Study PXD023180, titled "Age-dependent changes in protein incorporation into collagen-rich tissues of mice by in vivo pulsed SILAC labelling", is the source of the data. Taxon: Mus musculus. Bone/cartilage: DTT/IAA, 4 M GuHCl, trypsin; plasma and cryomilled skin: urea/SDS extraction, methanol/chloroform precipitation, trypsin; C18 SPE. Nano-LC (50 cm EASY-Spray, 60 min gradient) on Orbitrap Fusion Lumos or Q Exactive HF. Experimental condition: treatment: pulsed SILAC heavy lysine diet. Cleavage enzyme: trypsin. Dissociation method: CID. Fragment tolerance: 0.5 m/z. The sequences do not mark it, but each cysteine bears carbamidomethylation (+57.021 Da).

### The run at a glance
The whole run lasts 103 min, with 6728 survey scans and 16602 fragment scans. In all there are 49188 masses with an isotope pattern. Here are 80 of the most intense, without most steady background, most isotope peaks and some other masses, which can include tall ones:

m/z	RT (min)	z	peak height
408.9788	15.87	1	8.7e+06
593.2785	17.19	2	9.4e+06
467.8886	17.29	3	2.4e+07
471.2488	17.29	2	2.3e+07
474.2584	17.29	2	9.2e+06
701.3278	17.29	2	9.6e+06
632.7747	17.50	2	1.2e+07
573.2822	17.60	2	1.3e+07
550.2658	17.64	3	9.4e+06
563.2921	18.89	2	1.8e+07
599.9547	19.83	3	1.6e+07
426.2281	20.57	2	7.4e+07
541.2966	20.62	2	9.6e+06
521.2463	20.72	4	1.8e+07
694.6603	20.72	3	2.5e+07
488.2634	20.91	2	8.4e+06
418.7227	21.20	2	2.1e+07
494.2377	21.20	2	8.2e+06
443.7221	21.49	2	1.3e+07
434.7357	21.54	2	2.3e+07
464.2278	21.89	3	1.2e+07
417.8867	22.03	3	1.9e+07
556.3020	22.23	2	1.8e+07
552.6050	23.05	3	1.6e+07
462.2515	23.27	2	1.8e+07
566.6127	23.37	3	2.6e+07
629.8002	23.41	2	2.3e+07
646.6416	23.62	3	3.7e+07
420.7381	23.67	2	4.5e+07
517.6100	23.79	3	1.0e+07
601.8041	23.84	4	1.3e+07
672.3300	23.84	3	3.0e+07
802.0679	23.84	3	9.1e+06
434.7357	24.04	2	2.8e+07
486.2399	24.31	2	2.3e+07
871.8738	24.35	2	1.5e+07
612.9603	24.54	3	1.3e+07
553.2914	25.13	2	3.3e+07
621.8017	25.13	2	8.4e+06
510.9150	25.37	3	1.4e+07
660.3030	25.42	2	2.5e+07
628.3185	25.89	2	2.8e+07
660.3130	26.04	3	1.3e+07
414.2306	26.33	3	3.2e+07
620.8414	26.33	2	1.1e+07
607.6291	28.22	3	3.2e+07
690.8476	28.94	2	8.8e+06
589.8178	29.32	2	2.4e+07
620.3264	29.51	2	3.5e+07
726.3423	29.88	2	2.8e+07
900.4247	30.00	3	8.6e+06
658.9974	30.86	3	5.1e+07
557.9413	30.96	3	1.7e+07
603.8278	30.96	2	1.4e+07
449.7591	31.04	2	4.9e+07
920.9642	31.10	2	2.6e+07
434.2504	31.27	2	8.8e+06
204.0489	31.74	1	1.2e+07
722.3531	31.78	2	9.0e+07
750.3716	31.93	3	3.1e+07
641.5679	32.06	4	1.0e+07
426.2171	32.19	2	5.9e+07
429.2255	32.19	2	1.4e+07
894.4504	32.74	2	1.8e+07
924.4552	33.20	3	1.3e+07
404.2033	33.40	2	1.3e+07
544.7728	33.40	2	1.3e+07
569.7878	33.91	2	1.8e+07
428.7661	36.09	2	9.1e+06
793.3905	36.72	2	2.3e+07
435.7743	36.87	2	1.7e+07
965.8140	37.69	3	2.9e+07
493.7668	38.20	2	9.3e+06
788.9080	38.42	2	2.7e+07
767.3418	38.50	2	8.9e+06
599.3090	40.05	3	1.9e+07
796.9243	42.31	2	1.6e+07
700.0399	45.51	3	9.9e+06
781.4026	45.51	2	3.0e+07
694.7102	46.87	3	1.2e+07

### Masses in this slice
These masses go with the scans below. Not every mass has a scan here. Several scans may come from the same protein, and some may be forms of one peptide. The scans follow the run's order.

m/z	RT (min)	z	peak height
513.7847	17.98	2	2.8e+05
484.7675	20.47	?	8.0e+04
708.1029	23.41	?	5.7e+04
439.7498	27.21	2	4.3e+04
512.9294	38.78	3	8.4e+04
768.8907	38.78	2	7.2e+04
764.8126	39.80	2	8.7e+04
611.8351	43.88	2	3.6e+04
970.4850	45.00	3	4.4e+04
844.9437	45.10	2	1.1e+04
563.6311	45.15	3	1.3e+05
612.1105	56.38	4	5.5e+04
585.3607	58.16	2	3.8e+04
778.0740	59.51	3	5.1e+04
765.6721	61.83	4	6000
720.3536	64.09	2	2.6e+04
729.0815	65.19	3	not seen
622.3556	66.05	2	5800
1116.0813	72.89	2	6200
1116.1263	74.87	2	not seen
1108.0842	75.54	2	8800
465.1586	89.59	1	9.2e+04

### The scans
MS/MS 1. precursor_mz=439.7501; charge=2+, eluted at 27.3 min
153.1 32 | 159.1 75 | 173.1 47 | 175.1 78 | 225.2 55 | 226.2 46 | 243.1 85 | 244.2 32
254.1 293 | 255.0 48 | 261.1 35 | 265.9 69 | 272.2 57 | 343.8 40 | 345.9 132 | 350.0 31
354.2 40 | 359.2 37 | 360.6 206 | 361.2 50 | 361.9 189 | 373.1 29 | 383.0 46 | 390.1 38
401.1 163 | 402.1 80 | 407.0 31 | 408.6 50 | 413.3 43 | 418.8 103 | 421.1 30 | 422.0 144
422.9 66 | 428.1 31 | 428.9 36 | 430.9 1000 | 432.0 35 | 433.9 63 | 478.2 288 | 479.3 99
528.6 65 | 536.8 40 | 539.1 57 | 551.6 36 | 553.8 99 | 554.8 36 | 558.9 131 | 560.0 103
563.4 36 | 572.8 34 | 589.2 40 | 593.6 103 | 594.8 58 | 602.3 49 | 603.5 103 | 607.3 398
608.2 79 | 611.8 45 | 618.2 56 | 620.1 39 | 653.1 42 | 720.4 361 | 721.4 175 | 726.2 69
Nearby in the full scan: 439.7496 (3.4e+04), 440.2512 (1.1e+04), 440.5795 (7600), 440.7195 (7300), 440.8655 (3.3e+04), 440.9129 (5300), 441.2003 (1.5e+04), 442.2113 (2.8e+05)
Peaks accounted for:
153.1: y1
159.1: b2
254.1: b3-H2O
272.2: b3
401.1: b4
430.9: precursor-H2O^2
478.2: y4
479.3: y4 13C
607.3: y5
608.2: y5 13C
720.4: y6
721.4: y6 13C
726.2: b7
Best candidate: GTLEPVEK[+6.0201] (prob. 0.95)
Source protein: Heat shock 70 kDa protein 1A (Hspa1a, Q61696) (or a close relative)

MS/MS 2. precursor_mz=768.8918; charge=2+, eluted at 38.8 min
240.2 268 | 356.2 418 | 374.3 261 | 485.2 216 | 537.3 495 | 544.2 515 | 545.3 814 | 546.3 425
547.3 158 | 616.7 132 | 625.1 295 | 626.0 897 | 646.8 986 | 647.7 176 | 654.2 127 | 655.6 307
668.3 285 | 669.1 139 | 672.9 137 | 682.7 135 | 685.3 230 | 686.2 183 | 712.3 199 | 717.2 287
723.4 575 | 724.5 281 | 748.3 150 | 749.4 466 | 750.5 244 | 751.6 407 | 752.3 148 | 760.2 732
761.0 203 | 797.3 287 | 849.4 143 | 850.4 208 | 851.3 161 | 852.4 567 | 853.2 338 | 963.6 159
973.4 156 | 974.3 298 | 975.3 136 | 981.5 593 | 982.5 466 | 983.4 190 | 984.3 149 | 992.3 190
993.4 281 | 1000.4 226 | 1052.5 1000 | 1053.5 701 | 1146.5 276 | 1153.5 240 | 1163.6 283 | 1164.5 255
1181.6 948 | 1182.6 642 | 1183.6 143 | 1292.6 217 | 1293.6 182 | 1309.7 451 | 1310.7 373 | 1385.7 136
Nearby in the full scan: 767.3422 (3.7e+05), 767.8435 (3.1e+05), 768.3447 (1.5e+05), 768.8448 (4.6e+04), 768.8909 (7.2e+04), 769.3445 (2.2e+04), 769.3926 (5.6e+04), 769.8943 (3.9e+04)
Peaks accounted for:
240.2: y2
356.2: b3
374.3: y3
485.2: b4
537.3: y4
655.6: y10^2
668.3: b6-NH3
669.1: b6-NH3 13C
685.3: b6
712.3: y11^2
723.4: y5
724.5: y5 13C
760.2: precursor-H2O^2
797.3: b7-NH3
852.4: y6
853.2: y6 13C
981.5: y7
982.5: y7 13C
1000.4: b8
1052.5: y8
1053.5: y8 13C
1146.5: b9-NH3
1163.6: b9 or y9-H2O
1181.6: y9
1182.6: y9 13C
1292.6: y10-NH3
1293.6: y10-NH3 13C
1309.7: y10
1310.7: y10 13C
Best candidate: NLQEAEEWYK[+6.0201]SK[+6.0201] (prob. 0.99)
Source protein: Vimentin (Vim, P20152) (or a close relative)

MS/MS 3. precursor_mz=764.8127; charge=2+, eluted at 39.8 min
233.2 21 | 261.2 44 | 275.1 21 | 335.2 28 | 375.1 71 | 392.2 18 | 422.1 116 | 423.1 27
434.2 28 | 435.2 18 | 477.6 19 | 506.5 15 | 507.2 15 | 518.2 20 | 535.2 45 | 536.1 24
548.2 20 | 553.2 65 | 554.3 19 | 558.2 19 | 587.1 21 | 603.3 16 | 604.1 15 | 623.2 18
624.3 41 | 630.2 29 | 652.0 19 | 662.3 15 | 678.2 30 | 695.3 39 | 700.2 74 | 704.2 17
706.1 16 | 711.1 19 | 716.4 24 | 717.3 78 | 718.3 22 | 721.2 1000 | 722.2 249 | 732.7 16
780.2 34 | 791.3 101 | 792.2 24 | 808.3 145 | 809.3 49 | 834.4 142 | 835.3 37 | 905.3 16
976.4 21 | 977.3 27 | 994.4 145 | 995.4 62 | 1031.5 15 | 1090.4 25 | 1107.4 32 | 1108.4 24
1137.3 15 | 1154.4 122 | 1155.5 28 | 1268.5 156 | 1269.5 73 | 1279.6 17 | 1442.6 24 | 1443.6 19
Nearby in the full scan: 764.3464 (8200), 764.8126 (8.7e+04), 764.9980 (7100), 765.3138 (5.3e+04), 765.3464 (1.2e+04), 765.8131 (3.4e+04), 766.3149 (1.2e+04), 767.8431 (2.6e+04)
Peaks accounted for:
233.2: a2
261.2: b2
335.2: y2
375.1: b3
422.1: y3
423.1: y3 13C
518.2: b4-NH3
553.2: y4
554.3: y4 13C
624.3: y5
678.2: b5-NH3
695.3: b5
716.4: y11^2
721.2: y6
722.2: y6 13C
780.2: a6
791.3: b6-NH3
792.2: b6-NH3 13C
808.3: b6
809.3: b6 13C
834.4: y7
835.3: y7 13C
977.3: y8-NH3
994.4: y8
995.4: y8 13C
1090.4: b9-NH3
1107.4: b9
1108.4: b9 13C
1154.4: y9
1155.5: y9 13C
1268.5: y10
1269.5: y10 13C
Best candidate: PYNCCLPAMSCR (prob. 0.99)
Source protein: Keratin, type I cuticular Ha3-II (Krt33b, Q61897) (or a close relative)

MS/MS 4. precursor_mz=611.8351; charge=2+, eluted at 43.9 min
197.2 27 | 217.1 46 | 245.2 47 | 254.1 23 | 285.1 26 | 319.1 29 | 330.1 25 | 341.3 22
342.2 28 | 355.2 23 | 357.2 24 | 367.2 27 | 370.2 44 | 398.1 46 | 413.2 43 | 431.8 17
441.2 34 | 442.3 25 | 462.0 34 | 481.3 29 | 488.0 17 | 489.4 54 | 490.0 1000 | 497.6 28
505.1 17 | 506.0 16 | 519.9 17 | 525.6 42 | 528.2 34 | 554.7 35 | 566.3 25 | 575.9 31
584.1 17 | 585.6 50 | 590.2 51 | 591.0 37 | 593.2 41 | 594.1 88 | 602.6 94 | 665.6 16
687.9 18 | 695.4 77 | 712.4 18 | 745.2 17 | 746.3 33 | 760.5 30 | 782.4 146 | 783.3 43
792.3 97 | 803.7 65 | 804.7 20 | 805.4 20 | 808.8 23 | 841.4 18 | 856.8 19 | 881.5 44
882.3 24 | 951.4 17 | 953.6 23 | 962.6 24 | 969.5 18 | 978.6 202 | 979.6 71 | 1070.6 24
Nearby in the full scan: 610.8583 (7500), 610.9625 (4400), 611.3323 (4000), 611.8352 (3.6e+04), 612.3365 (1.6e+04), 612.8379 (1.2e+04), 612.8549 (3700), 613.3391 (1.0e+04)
Peaks accounted for:
217.1: a2
245.2: b2
254.1: y2
342.2: b3
367.2: y3
413.2: a4
441.2: b4
490.0: y9^2
528.2: b5
602.6: precursor-H2O^2
695.4: y6
782.4: y7
783.3: y7 13C
881.5: y8
882.3: y8 13C
951.4: b9-H2O
969.5: b9
978.6: y9
979.6: y9 13C
1070.6: b10
Best candidate: DEPVSTNLLTK[+6.0201] (prob. 0.99)
Source protein: Aldehyde dehydrogenase family 3 member B2 (Aldh3b2, E9Q3E1) (or a close relative)

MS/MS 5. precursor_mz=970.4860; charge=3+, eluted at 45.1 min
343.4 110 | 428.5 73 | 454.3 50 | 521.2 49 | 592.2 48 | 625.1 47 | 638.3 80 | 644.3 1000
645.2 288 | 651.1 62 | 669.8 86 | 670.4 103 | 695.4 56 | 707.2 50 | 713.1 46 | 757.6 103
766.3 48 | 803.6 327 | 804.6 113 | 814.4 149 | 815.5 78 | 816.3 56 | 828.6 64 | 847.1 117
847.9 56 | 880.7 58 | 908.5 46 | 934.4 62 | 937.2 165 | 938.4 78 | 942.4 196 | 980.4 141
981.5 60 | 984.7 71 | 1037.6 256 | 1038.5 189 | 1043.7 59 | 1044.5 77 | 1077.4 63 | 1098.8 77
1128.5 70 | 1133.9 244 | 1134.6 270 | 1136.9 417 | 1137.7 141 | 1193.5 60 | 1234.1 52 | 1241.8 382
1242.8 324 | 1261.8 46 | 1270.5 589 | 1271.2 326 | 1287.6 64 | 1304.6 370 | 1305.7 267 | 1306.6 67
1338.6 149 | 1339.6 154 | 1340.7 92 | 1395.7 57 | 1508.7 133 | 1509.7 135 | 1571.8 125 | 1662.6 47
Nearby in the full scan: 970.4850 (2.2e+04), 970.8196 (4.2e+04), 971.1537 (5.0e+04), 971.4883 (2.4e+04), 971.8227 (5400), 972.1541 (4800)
Peaks accounted for:
638.3: b7
644.3: y6
645.2: y6 13C
669.8: y13^2
695.4: b8
757.6: y7 or b16^2
803.6: y16^2
814.4: y8
815.5: y8 13C
847.1: y26^3
937.2: y19^2
942.4: y9
980.4: b10
981.5: b10 13C
984.7: b21^2
1037.6: b11
1038.5: b11 13C
1043.7: y21^2
1128.5: y11
1133.9: b24^2
1134.6: b12
1136.9: y23^2
1193.5: y24^2
1241.8: y25^2
1270.5: y26^2
1287.6: b14-NH3
1304.6: b14
1305.7: b14 13C
1338.6: y13
1339.6: b28^2
1395.7: y14
1508.7: y15
1509.7: y15 13C
1571.8: b17
Best candidate: VGDVGPLGERGPP[+15.9949]GPP[+15.9949]GPP[+15.9949]GEQGLP[+15.9949]GIEGR (prob. 0.65) or VGDVGPLGERGPP[+15.9949]GPP[+15.9949]GP[+15.9949]PGEQGLP[+15.9949]GIEGR (prob. 0.05)
Source protein: Collagen type V alpha 3 chain (Col5a3, Q9JLI2), if the peptide is right

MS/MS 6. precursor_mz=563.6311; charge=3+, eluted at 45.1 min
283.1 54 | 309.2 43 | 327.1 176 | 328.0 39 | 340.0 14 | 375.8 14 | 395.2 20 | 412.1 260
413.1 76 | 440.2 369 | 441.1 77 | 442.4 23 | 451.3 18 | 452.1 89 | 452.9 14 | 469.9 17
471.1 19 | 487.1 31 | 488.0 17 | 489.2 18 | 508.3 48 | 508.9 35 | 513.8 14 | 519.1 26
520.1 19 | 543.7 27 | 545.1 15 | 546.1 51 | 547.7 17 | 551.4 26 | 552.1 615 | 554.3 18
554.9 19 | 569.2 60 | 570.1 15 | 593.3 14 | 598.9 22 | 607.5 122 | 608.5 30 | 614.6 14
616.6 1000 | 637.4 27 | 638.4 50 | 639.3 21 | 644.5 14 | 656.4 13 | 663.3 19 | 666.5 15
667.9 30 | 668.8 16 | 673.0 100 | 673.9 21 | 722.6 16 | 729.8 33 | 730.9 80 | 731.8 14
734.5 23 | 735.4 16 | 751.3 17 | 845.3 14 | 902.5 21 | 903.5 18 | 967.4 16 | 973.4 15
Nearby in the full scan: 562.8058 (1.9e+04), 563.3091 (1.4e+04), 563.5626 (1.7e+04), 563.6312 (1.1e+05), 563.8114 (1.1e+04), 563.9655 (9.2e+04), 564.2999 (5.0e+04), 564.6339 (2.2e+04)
Peaks accounted for:
327.1: b3-H2O
440.2: b4-H2O
452.1: y8^2
508.3: y9^2
552.1: y10^2
569.2: b5-H2O
570.1: b5-H2O 13C
607.5: y11-H2O^2
616.6: y11^2
673.0: y12^2
729.8: y13^2
902.5: y8
Best candidate: ETNLESLPLVDTHSK[+6.0201] (prob. 0.99)
Source protein: Vimentin (Vim, P20152)

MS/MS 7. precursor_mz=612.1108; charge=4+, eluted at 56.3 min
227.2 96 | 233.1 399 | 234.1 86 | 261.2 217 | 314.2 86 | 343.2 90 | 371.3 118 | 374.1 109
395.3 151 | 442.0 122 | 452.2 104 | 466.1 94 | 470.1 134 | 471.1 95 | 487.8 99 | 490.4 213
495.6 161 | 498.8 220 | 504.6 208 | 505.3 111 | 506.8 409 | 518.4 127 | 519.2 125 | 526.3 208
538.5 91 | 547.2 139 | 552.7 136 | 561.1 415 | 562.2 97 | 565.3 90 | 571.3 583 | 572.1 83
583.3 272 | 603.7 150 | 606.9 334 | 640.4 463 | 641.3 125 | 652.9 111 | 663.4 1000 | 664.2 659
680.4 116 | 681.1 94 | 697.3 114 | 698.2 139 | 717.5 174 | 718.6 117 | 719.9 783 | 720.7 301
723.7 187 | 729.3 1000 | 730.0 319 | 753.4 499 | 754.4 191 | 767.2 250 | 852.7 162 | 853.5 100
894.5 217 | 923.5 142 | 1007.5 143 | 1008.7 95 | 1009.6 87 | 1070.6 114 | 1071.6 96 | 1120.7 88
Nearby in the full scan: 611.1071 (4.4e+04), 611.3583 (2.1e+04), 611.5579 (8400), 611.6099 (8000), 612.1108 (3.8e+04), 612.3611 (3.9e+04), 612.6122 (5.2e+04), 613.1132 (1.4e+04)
Peaks accounted for:
233.1: a2
261.2: b2
395.3: y4
504.6: b8^2
506.8: y9^2
561.1: b9^2
571.3: y10^2
606.9: y11^2
652.9: b11^2
663.4: y12^2
717.5: b12^2
719.9: y13^2
729.3: y19^3
894.5: b7
1007.5: b8
1008.7: b8 13C
1120.7: b9
Best candidate: FLEQQNK[+6.0201]ILLAELEQLK[+6.0201]GQGK[+6.0201] (prob. 0.99)
Source protein: Vimentin (Vim, P20152)

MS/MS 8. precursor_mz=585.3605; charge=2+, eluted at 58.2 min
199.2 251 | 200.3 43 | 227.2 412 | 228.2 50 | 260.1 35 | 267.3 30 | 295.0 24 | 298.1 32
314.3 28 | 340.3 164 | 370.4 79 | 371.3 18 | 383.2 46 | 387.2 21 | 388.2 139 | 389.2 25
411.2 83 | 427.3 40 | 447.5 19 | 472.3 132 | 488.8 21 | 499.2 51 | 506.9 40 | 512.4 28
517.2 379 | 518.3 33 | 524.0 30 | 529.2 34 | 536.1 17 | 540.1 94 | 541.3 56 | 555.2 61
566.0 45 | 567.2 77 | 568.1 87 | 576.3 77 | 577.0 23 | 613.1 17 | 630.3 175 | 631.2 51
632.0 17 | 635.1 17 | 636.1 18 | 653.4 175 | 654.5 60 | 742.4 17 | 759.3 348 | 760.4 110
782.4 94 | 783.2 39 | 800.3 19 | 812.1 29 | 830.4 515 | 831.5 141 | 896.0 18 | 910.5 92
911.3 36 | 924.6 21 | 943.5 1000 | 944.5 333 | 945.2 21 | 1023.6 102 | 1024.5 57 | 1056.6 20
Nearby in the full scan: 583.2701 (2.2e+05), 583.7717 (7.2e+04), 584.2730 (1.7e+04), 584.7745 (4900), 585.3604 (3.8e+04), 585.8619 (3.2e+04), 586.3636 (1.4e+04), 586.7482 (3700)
Peaks accounted for:
199.2: a2
227.2: b2
260.1: y2
340.3: b3
383.2: a4
388.2: y3
389.2: y3 13C
411.2: b4
472.3: y8^2
499.2: y4-H2O
517.2: y4
518.3: y4 13C
630.3: y5
631.2: y5 13C
653.4: b6
654.5: b6 13C
742.4: y6-NH3
759.3: y6
760.4: y6 13C
782.4: b7
783.2: b7 13C
830.4: y7
831.5: y7 13C
910.5: b8
943.5: y8
944.5: y8 13C
1023.6: b9
1024.5: b9 13C
1056.6: y9
Best candidate: ILLAELEQLK (prob. 0.99)
Source protein: Vimentin (Vim, P20152)

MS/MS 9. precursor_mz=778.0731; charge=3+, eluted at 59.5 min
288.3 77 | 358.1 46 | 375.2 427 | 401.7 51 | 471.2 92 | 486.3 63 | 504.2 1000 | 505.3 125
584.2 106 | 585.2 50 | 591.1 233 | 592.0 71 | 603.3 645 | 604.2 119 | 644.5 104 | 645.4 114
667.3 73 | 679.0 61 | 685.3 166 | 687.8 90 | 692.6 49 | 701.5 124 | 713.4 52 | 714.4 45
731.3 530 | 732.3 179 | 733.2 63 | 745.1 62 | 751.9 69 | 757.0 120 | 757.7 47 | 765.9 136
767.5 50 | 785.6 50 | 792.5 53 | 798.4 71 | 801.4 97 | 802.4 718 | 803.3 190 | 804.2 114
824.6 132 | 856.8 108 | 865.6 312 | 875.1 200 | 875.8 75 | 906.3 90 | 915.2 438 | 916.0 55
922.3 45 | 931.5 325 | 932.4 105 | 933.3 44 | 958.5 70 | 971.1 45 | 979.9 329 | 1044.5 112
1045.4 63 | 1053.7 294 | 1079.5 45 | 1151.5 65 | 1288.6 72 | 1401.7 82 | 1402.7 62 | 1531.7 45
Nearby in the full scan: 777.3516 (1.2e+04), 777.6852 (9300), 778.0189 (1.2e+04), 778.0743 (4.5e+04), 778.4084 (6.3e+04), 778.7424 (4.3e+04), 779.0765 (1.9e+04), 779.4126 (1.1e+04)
Peaks accounted for:
288.3: y2
358.1: y3-NH3
375.2: y3
401.7: y7^2
471.2: b4
486.3: y4-H2O
504.2: y4
505.3: y4 13C
584.2: b5
603.3: y5
604.2: y5 13C
644.5: b11^2
667.3: b6-H2O
679.0: y12-H2O^2
685.3: b6
687.8: y12^2
701.5: b12^2
713.4: y6-H2O
731.3: y6
732.3: y6 13C
757.0: b13-H2O^2
765.9: b13^2
792.5: b14-H2O^2
798.4: b7
801.4: b14^2
802.4: y7
803.3: y7 13C
824.6: y14^2
856.8: b15-H2O^2 or b15-NH3^2
865.6: b15^2
875.1: y15^2
906.3: b16-H2O^2 or b16-NH3^2
915.2: b16^2
931.5: y8
932.4: y8 13C
958.5: b8
979.9: b17^2
1044.5: y9
1045.4: y9 13C
1053.7: y18^2
1079.5: b19^2
1288.6: b11
1401.7: b12
1402.7: b12 13C
Best candidate: ILDELTLCKSDLEAQVESLR (prob. 0.99)
Source protein: Keratin, type I cuticular Ha3-II (Krt33b, Q61897) (or a close relative)

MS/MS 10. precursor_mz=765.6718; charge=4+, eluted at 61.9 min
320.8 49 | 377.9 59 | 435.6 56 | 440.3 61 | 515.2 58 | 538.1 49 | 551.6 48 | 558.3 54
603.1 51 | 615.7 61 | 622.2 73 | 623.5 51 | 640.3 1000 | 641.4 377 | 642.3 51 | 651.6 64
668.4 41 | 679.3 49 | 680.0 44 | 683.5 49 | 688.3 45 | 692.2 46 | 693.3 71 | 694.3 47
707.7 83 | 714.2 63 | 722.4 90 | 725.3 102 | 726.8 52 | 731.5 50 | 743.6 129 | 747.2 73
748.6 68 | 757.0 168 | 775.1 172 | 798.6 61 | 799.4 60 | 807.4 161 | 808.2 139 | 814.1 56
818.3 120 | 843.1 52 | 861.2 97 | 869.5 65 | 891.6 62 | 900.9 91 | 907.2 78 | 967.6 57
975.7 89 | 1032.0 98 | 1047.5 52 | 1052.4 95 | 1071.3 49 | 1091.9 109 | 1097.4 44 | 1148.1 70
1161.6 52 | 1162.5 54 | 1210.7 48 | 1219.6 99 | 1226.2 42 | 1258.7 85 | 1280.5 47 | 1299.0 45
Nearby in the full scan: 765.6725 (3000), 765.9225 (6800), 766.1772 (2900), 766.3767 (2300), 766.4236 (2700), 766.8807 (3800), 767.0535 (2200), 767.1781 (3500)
Peaks accounted for: -
Best candidate: no reliable match

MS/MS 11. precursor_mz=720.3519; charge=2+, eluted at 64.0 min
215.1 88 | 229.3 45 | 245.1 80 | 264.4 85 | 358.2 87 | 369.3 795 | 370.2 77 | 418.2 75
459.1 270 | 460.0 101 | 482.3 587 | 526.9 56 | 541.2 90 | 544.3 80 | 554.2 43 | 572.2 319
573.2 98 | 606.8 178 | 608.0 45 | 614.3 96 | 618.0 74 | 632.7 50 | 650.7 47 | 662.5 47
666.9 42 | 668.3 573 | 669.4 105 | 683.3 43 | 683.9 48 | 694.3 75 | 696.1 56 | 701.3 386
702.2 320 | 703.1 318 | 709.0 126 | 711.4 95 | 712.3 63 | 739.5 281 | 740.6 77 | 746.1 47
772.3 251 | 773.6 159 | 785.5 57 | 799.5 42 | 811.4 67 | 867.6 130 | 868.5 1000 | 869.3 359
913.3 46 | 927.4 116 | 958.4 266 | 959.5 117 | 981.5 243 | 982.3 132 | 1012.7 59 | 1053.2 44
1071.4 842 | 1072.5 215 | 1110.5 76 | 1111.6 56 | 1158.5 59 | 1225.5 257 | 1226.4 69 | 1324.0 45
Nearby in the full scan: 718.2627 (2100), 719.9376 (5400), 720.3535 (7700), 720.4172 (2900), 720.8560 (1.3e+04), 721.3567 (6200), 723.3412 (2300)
Peaks accounted for:
215.1: b2
369.3: y3
459.1: b4
460.0: b4 13C
482.3: y4
544.3: a5
554.2: b5-H2O
572.2: b5
573.2: b5 13C
668.3: y5
669.4: y5 13C
683.3: b6-H2O
701.3: b6
711.4: precursor-H2O^2
739.5: y6
740.6: y6 13C
772.3: b7
868.5: y7
869.3: y7 13C
958.4: b8
959.5: b8 13C
981.5: y8
982.3: y8 13C
1071.4: b9
1072.5: b9 13C
1110.5: y9
1111.6: y9 13C
1158.5: b10
1225.5: y10
1226.4: y10 13C
Best candidate: DVDEIEAWISEK[+6.0201] (prob. 0.99)
Source protein: Spectrin alpha chain, non-erythrocytic 1 (Sptan1, P16546)

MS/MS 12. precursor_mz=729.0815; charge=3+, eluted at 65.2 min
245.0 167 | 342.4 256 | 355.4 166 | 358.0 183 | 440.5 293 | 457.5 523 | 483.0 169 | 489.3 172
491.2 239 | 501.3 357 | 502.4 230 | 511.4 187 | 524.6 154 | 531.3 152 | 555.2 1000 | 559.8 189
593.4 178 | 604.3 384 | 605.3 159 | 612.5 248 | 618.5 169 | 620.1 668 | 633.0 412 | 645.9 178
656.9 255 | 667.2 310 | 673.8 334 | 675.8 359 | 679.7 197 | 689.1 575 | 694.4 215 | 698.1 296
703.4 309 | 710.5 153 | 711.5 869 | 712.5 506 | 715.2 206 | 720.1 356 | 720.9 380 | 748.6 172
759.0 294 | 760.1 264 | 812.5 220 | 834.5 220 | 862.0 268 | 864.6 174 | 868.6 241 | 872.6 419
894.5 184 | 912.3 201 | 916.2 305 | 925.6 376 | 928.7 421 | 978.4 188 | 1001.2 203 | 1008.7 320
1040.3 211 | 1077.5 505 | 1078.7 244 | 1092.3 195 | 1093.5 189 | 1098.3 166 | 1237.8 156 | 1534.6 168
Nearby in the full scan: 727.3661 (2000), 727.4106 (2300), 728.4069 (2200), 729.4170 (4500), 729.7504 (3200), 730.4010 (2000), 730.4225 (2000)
Peaks accounted for:
457.5: b4
501.3: y5
555.2: y11^2
604.3: b5
605.3: b5 13C
673.8: b12^2
675.8: y13^2
710.5: y7-NH3 or a6
720.9: b13-H2O^2
1077.5: b9
1237.8: y12
Best candidate: LDVEFK[+6.0201]PLEPNGILLFSGGK[+6.0201] (prob. 0.35)
Source protein: Basement membrane-specific heparan sulfate proteoglycan core protein (Hspg2, E9PZ16), if the peptide is right

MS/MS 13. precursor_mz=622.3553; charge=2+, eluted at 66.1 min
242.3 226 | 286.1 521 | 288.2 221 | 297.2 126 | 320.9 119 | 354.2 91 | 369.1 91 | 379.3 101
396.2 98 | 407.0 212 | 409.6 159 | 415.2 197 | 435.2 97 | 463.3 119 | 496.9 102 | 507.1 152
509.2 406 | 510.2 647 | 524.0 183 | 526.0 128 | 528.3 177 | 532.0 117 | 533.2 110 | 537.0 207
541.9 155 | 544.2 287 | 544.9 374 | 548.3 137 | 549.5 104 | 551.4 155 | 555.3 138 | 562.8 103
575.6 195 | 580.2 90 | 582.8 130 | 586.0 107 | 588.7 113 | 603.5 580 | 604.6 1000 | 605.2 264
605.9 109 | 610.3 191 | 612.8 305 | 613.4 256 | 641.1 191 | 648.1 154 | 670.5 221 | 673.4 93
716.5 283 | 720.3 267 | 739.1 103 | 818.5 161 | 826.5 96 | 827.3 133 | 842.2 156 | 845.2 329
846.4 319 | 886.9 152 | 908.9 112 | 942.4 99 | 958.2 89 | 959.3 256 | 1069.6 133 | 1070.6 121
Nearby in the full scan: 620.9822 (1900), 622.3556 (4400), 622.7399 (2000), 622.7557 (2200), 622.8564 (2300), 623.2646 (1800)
Peaks accounted for:
286.1: b3
288.2: y2
510.2: b5-H2O
528.3: b5
603.5: y4
613.4: precursor-H2O^2
716.5: y5
827.3: b7 or y6-H2O
845.2: y6
1069.6: b9
Best candidate: TALLELWELR (prob. 0.90)
Source protein: Spectrin alpha chain, non-erythrocytic 1 (Sptan1, P16546)

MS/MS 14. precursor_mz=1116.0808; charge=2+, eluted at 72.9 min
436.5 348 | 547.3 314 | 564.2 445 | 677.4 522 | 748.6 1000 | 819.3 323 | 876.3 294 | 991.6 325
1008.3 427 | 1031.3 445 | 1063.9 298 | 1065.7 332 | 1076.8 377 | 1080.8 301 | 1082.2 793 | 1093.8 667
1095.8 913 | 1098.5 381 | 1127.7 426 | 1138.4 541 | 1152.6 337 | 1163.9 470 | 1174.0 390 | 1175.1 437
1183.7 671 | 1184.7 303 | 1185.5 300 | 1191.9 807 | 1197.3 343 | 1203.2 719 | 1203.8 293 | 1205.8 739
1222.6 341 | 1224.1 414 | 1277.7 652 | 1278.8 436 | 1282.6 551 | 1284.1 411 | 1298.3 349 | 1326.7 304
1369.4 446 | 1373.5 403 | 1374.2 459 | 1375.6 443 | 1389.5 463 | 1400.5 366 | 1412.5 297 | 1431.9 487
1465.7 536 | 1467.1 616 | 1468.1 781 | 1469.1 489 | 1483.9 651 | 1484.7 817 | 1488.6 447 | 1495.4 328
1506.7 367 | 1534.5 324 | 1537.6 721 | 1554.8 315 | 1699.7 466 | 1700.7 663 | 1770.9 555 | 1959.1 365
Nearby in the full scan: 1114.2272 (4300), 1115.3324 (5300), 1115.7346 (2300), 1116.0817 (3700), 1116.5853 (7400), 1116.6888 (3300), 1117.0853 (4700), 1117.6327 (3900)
Peaks accounted for:
436.5: y4
564.2: y5
677.4: y6
748.6: y7
1205.8: y12
1412.5: b13
1483.9: y14
1554.8: b15
1699.7: y16
1770.9: y17
Best candidate: M[+15.9949]TLVASEDYGDTLAAIQGLLK[+6.0201] (prob. 0.99)
Source protein: Spectrin alpha chain, non-erythrocytic 1 (Sptan1, P16546)

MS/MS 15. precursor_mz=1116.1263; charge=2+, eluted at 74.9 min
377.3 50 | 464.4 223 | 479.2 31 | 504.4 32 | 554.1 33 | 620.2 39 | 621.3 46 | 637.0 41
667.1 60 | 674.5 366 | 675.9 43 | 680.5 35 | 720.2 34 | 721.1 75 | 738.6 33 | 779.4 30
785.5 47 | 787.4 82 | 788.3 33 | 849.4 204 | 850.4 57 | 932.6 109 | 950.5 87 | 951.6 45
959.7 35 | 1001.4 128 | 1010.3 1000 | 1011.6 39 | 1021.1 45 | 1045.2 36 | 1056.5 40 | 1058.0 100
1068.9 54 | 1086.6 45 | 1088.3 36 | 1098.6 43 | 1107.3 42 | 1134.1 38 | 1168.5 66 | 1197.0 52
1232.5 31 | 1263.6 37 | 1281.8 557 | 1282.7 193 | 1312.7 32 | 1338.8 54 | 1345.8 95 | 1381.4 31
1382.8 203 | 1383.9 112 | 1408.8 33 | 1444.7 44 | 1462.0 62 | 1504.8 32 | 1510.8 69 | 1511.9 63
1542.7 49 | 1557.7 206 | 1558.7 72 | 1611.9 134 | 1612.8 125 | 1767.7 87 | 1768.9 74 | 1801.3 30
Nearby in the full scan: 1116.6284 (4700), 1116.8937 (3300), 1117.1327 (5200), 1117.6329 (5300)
Peaks accounted for:
464.4: y4
620.2: b5
674.5: y6
787.4: y7
788.3: y7 13C
849.4: b7
850.4: b7 13C
932.6: b8-H2O
950.5: b8
951.6: b8 13C
1010.3: y17^2
1058.0: y18-H2O^2 or y18-NH3^2
1107.3: precursor-H2O^2
1263.6: y11-H2O
1281.8: y11
1282.7: y11 13C
1382.8: y12
1383.9: y12 13C
1444.7: b12
1510.8: y13
1511.9: y13 13C
1557.7: b13
1558.7: b13 13C
1611.9: y14
1612.8: y14 13C
1767.7: b15
Best candidate: VIPYFTQTPYSFLPLPTIK[+6.0201] (prob. 0.90)
Source protein: Basement membrane-specific heparan sulfate proteoglycan core protein (Hspg2, E9PZ16)

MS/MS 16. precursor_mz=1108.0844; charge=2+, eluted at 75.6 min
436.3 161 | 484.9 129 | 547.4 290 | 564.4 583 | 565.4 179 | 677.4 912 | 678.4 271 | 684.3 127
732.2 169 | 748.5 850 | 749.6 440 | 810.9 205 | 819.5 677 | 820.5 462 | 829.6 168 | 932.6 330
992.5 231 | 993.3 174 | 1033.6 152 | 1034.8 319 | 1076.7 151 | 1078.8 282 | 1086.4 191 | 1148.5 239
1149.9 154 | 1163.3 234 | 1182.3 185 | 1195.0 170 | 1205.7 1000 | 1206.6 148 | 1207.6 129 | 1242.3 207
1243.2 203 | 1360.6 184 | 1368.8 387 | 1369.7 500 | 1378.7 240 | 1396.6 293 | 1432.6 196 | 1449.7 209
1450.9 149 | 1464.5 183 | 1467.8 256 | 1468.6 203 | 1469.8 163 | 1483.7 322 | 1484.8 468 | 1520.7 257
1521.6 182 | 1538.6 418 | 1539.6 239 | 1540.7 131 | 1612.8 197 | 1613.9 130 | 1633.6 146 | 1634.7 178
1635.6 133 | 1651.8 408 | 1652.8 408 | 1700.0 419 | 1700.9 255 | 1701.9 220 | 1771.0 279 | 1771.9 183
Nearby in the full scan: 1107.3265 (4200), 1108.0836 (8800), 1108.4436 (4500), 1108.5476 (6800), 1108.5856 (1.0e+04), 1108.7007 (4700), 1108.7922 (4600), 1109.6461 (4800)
Compared with scan 14, this peptide measures about 15.99 Da lighter. Recurring here: that scan's y4, y5, y6, y7, y12, y14, y16 and y17. Moved by the same mass: that scan's b13 to 1396.6, b15 to 1538.6.
Peaks accounted for:
436.3: y4
547.4: y5-NH3
564.4: y5
565.4: y5 13C
677.4: y6
678.4: y6 13C
732.2: b7
748.5: y7
749.6: y7 13C
819.5: y8
820.5: y8 13C
932.6: y9
992.5: b9-H2O or y19^2
1033.6: y10 or y20-H2O^2
1205.7: y12
1206.6: y12 13C
1368.8: y13
1378.7: b13-H2O
1396.6: b13
1449.7: b14-H2O
1450.9: b14-H2O 13C
1467.8: b14
1483.7: y14
1520.7: b15-H2O
1521.6: b15-H2O 13C
1538.6: b15
1539.6: b15 13C
1612.8: y15
1613.9: y15 13C
1651.8: b16
1652.8: b16 13C
1700.0: y16
1700.9: y16 13C
1771.0: y17
1771.9: y17 13C
Best candidate: MTLVASEDYGDTLAAIQGLLK[+6.0201] (prob. 0.99)
Source protein: Spectrin alpha chain, non-erythrocytic 1 (Sptan1, P16546)

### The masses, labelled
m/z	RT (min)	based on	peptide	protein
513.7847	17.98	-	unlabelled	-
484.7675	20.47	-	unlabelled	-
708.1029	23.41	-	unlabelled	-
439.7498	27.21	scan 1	GTLEPVEK[+6.0201]	Hspa1a (or a close relative)
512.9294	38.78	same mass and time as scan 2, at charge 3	NLQEAEEWYK[+6.0201]SK[+6.0201]	Vim (or a close relative)
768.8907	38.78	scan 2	NLQEAEEWYK[+6.0201]SK[+6.0201]	Vim (or a close relative)
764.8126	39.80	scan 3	PYNCCLPAMSCR	Krt33b (or a close relative)
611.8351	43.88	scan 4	DEPVSTNLLTK[+6.0201]	Aldh3b2 (or a close relative)
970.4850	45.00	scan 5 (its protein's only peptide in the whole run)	VGDVGPLGERGPP[+15.9949]GPP[+15.9949]GPP[+15.9949]GEQGLP[+15.9949]GIEGR (uncertain)	Col5a3, if the peptide is right (rests on one peptide)
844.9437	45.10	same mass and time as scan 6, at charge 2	ETNLESLPLVDTHSK[+6.0201]	Vim
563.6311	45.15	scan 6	ETNLESLPLVDTHSK[+6.0201]	Vim
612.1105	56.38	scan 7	FLEQQNK[+6.0201]ILLAELEQLK[+6.0201]GQGK[+6.0201]	Vim
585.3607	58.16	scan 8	ILLAELEQLK	Vim
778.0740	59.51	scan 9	ILDELTLCKSDLEAQVESLR	Krt33b (or a close relative)
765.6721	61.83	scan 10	unlabelled	-
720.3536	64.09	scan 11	DVDEIEAWISEK[+6.0201]	Sptan1
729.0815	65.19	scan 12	LDVEFK[+6.0201]PLEPNGILLFSGGK[+6.0201] (only a guess)	Hspg2, if the peptide is right
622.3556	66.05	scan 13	TALLELWELR	Sptan1
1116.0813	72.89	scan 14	M[+15.9949]TLVASEDYGDTLAAIQGLLK[+6.0201]	Sptan1
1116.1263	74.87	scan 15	VIPYFTQTPYSFLPLPTIK[+6.0201]	Hspg2
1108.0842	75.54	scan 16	MTLVASEDYGDTLAAIQGLLK[+6.0201]	Sptan1
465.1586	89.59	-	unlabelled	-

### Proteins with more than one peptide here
- Scans 2, 6, 7 and 8: 4 peptides of Vimentin (Vim, P20152). These scans cover residues 123-143, 283-294 and 425-439 of its 466 residues. 1 of the peptides could also come from a close relative.
- Scans 3 and 9: 2 peptides of Keratin, type I cuticular Ha3-II (Krt33b, Q61897). These scans cover residues 2-13 and 165-184 of its 404 residues. Each could also come from a close relative.
- Scans 11, 13, 14 and 16: 3 peptides of Spectrin alpha chain, non-erythrocytic 1 (Sptan1, P16546). These scans cover residues 450-459, 1559-1570 and 1890-1910 of its 2472 residues.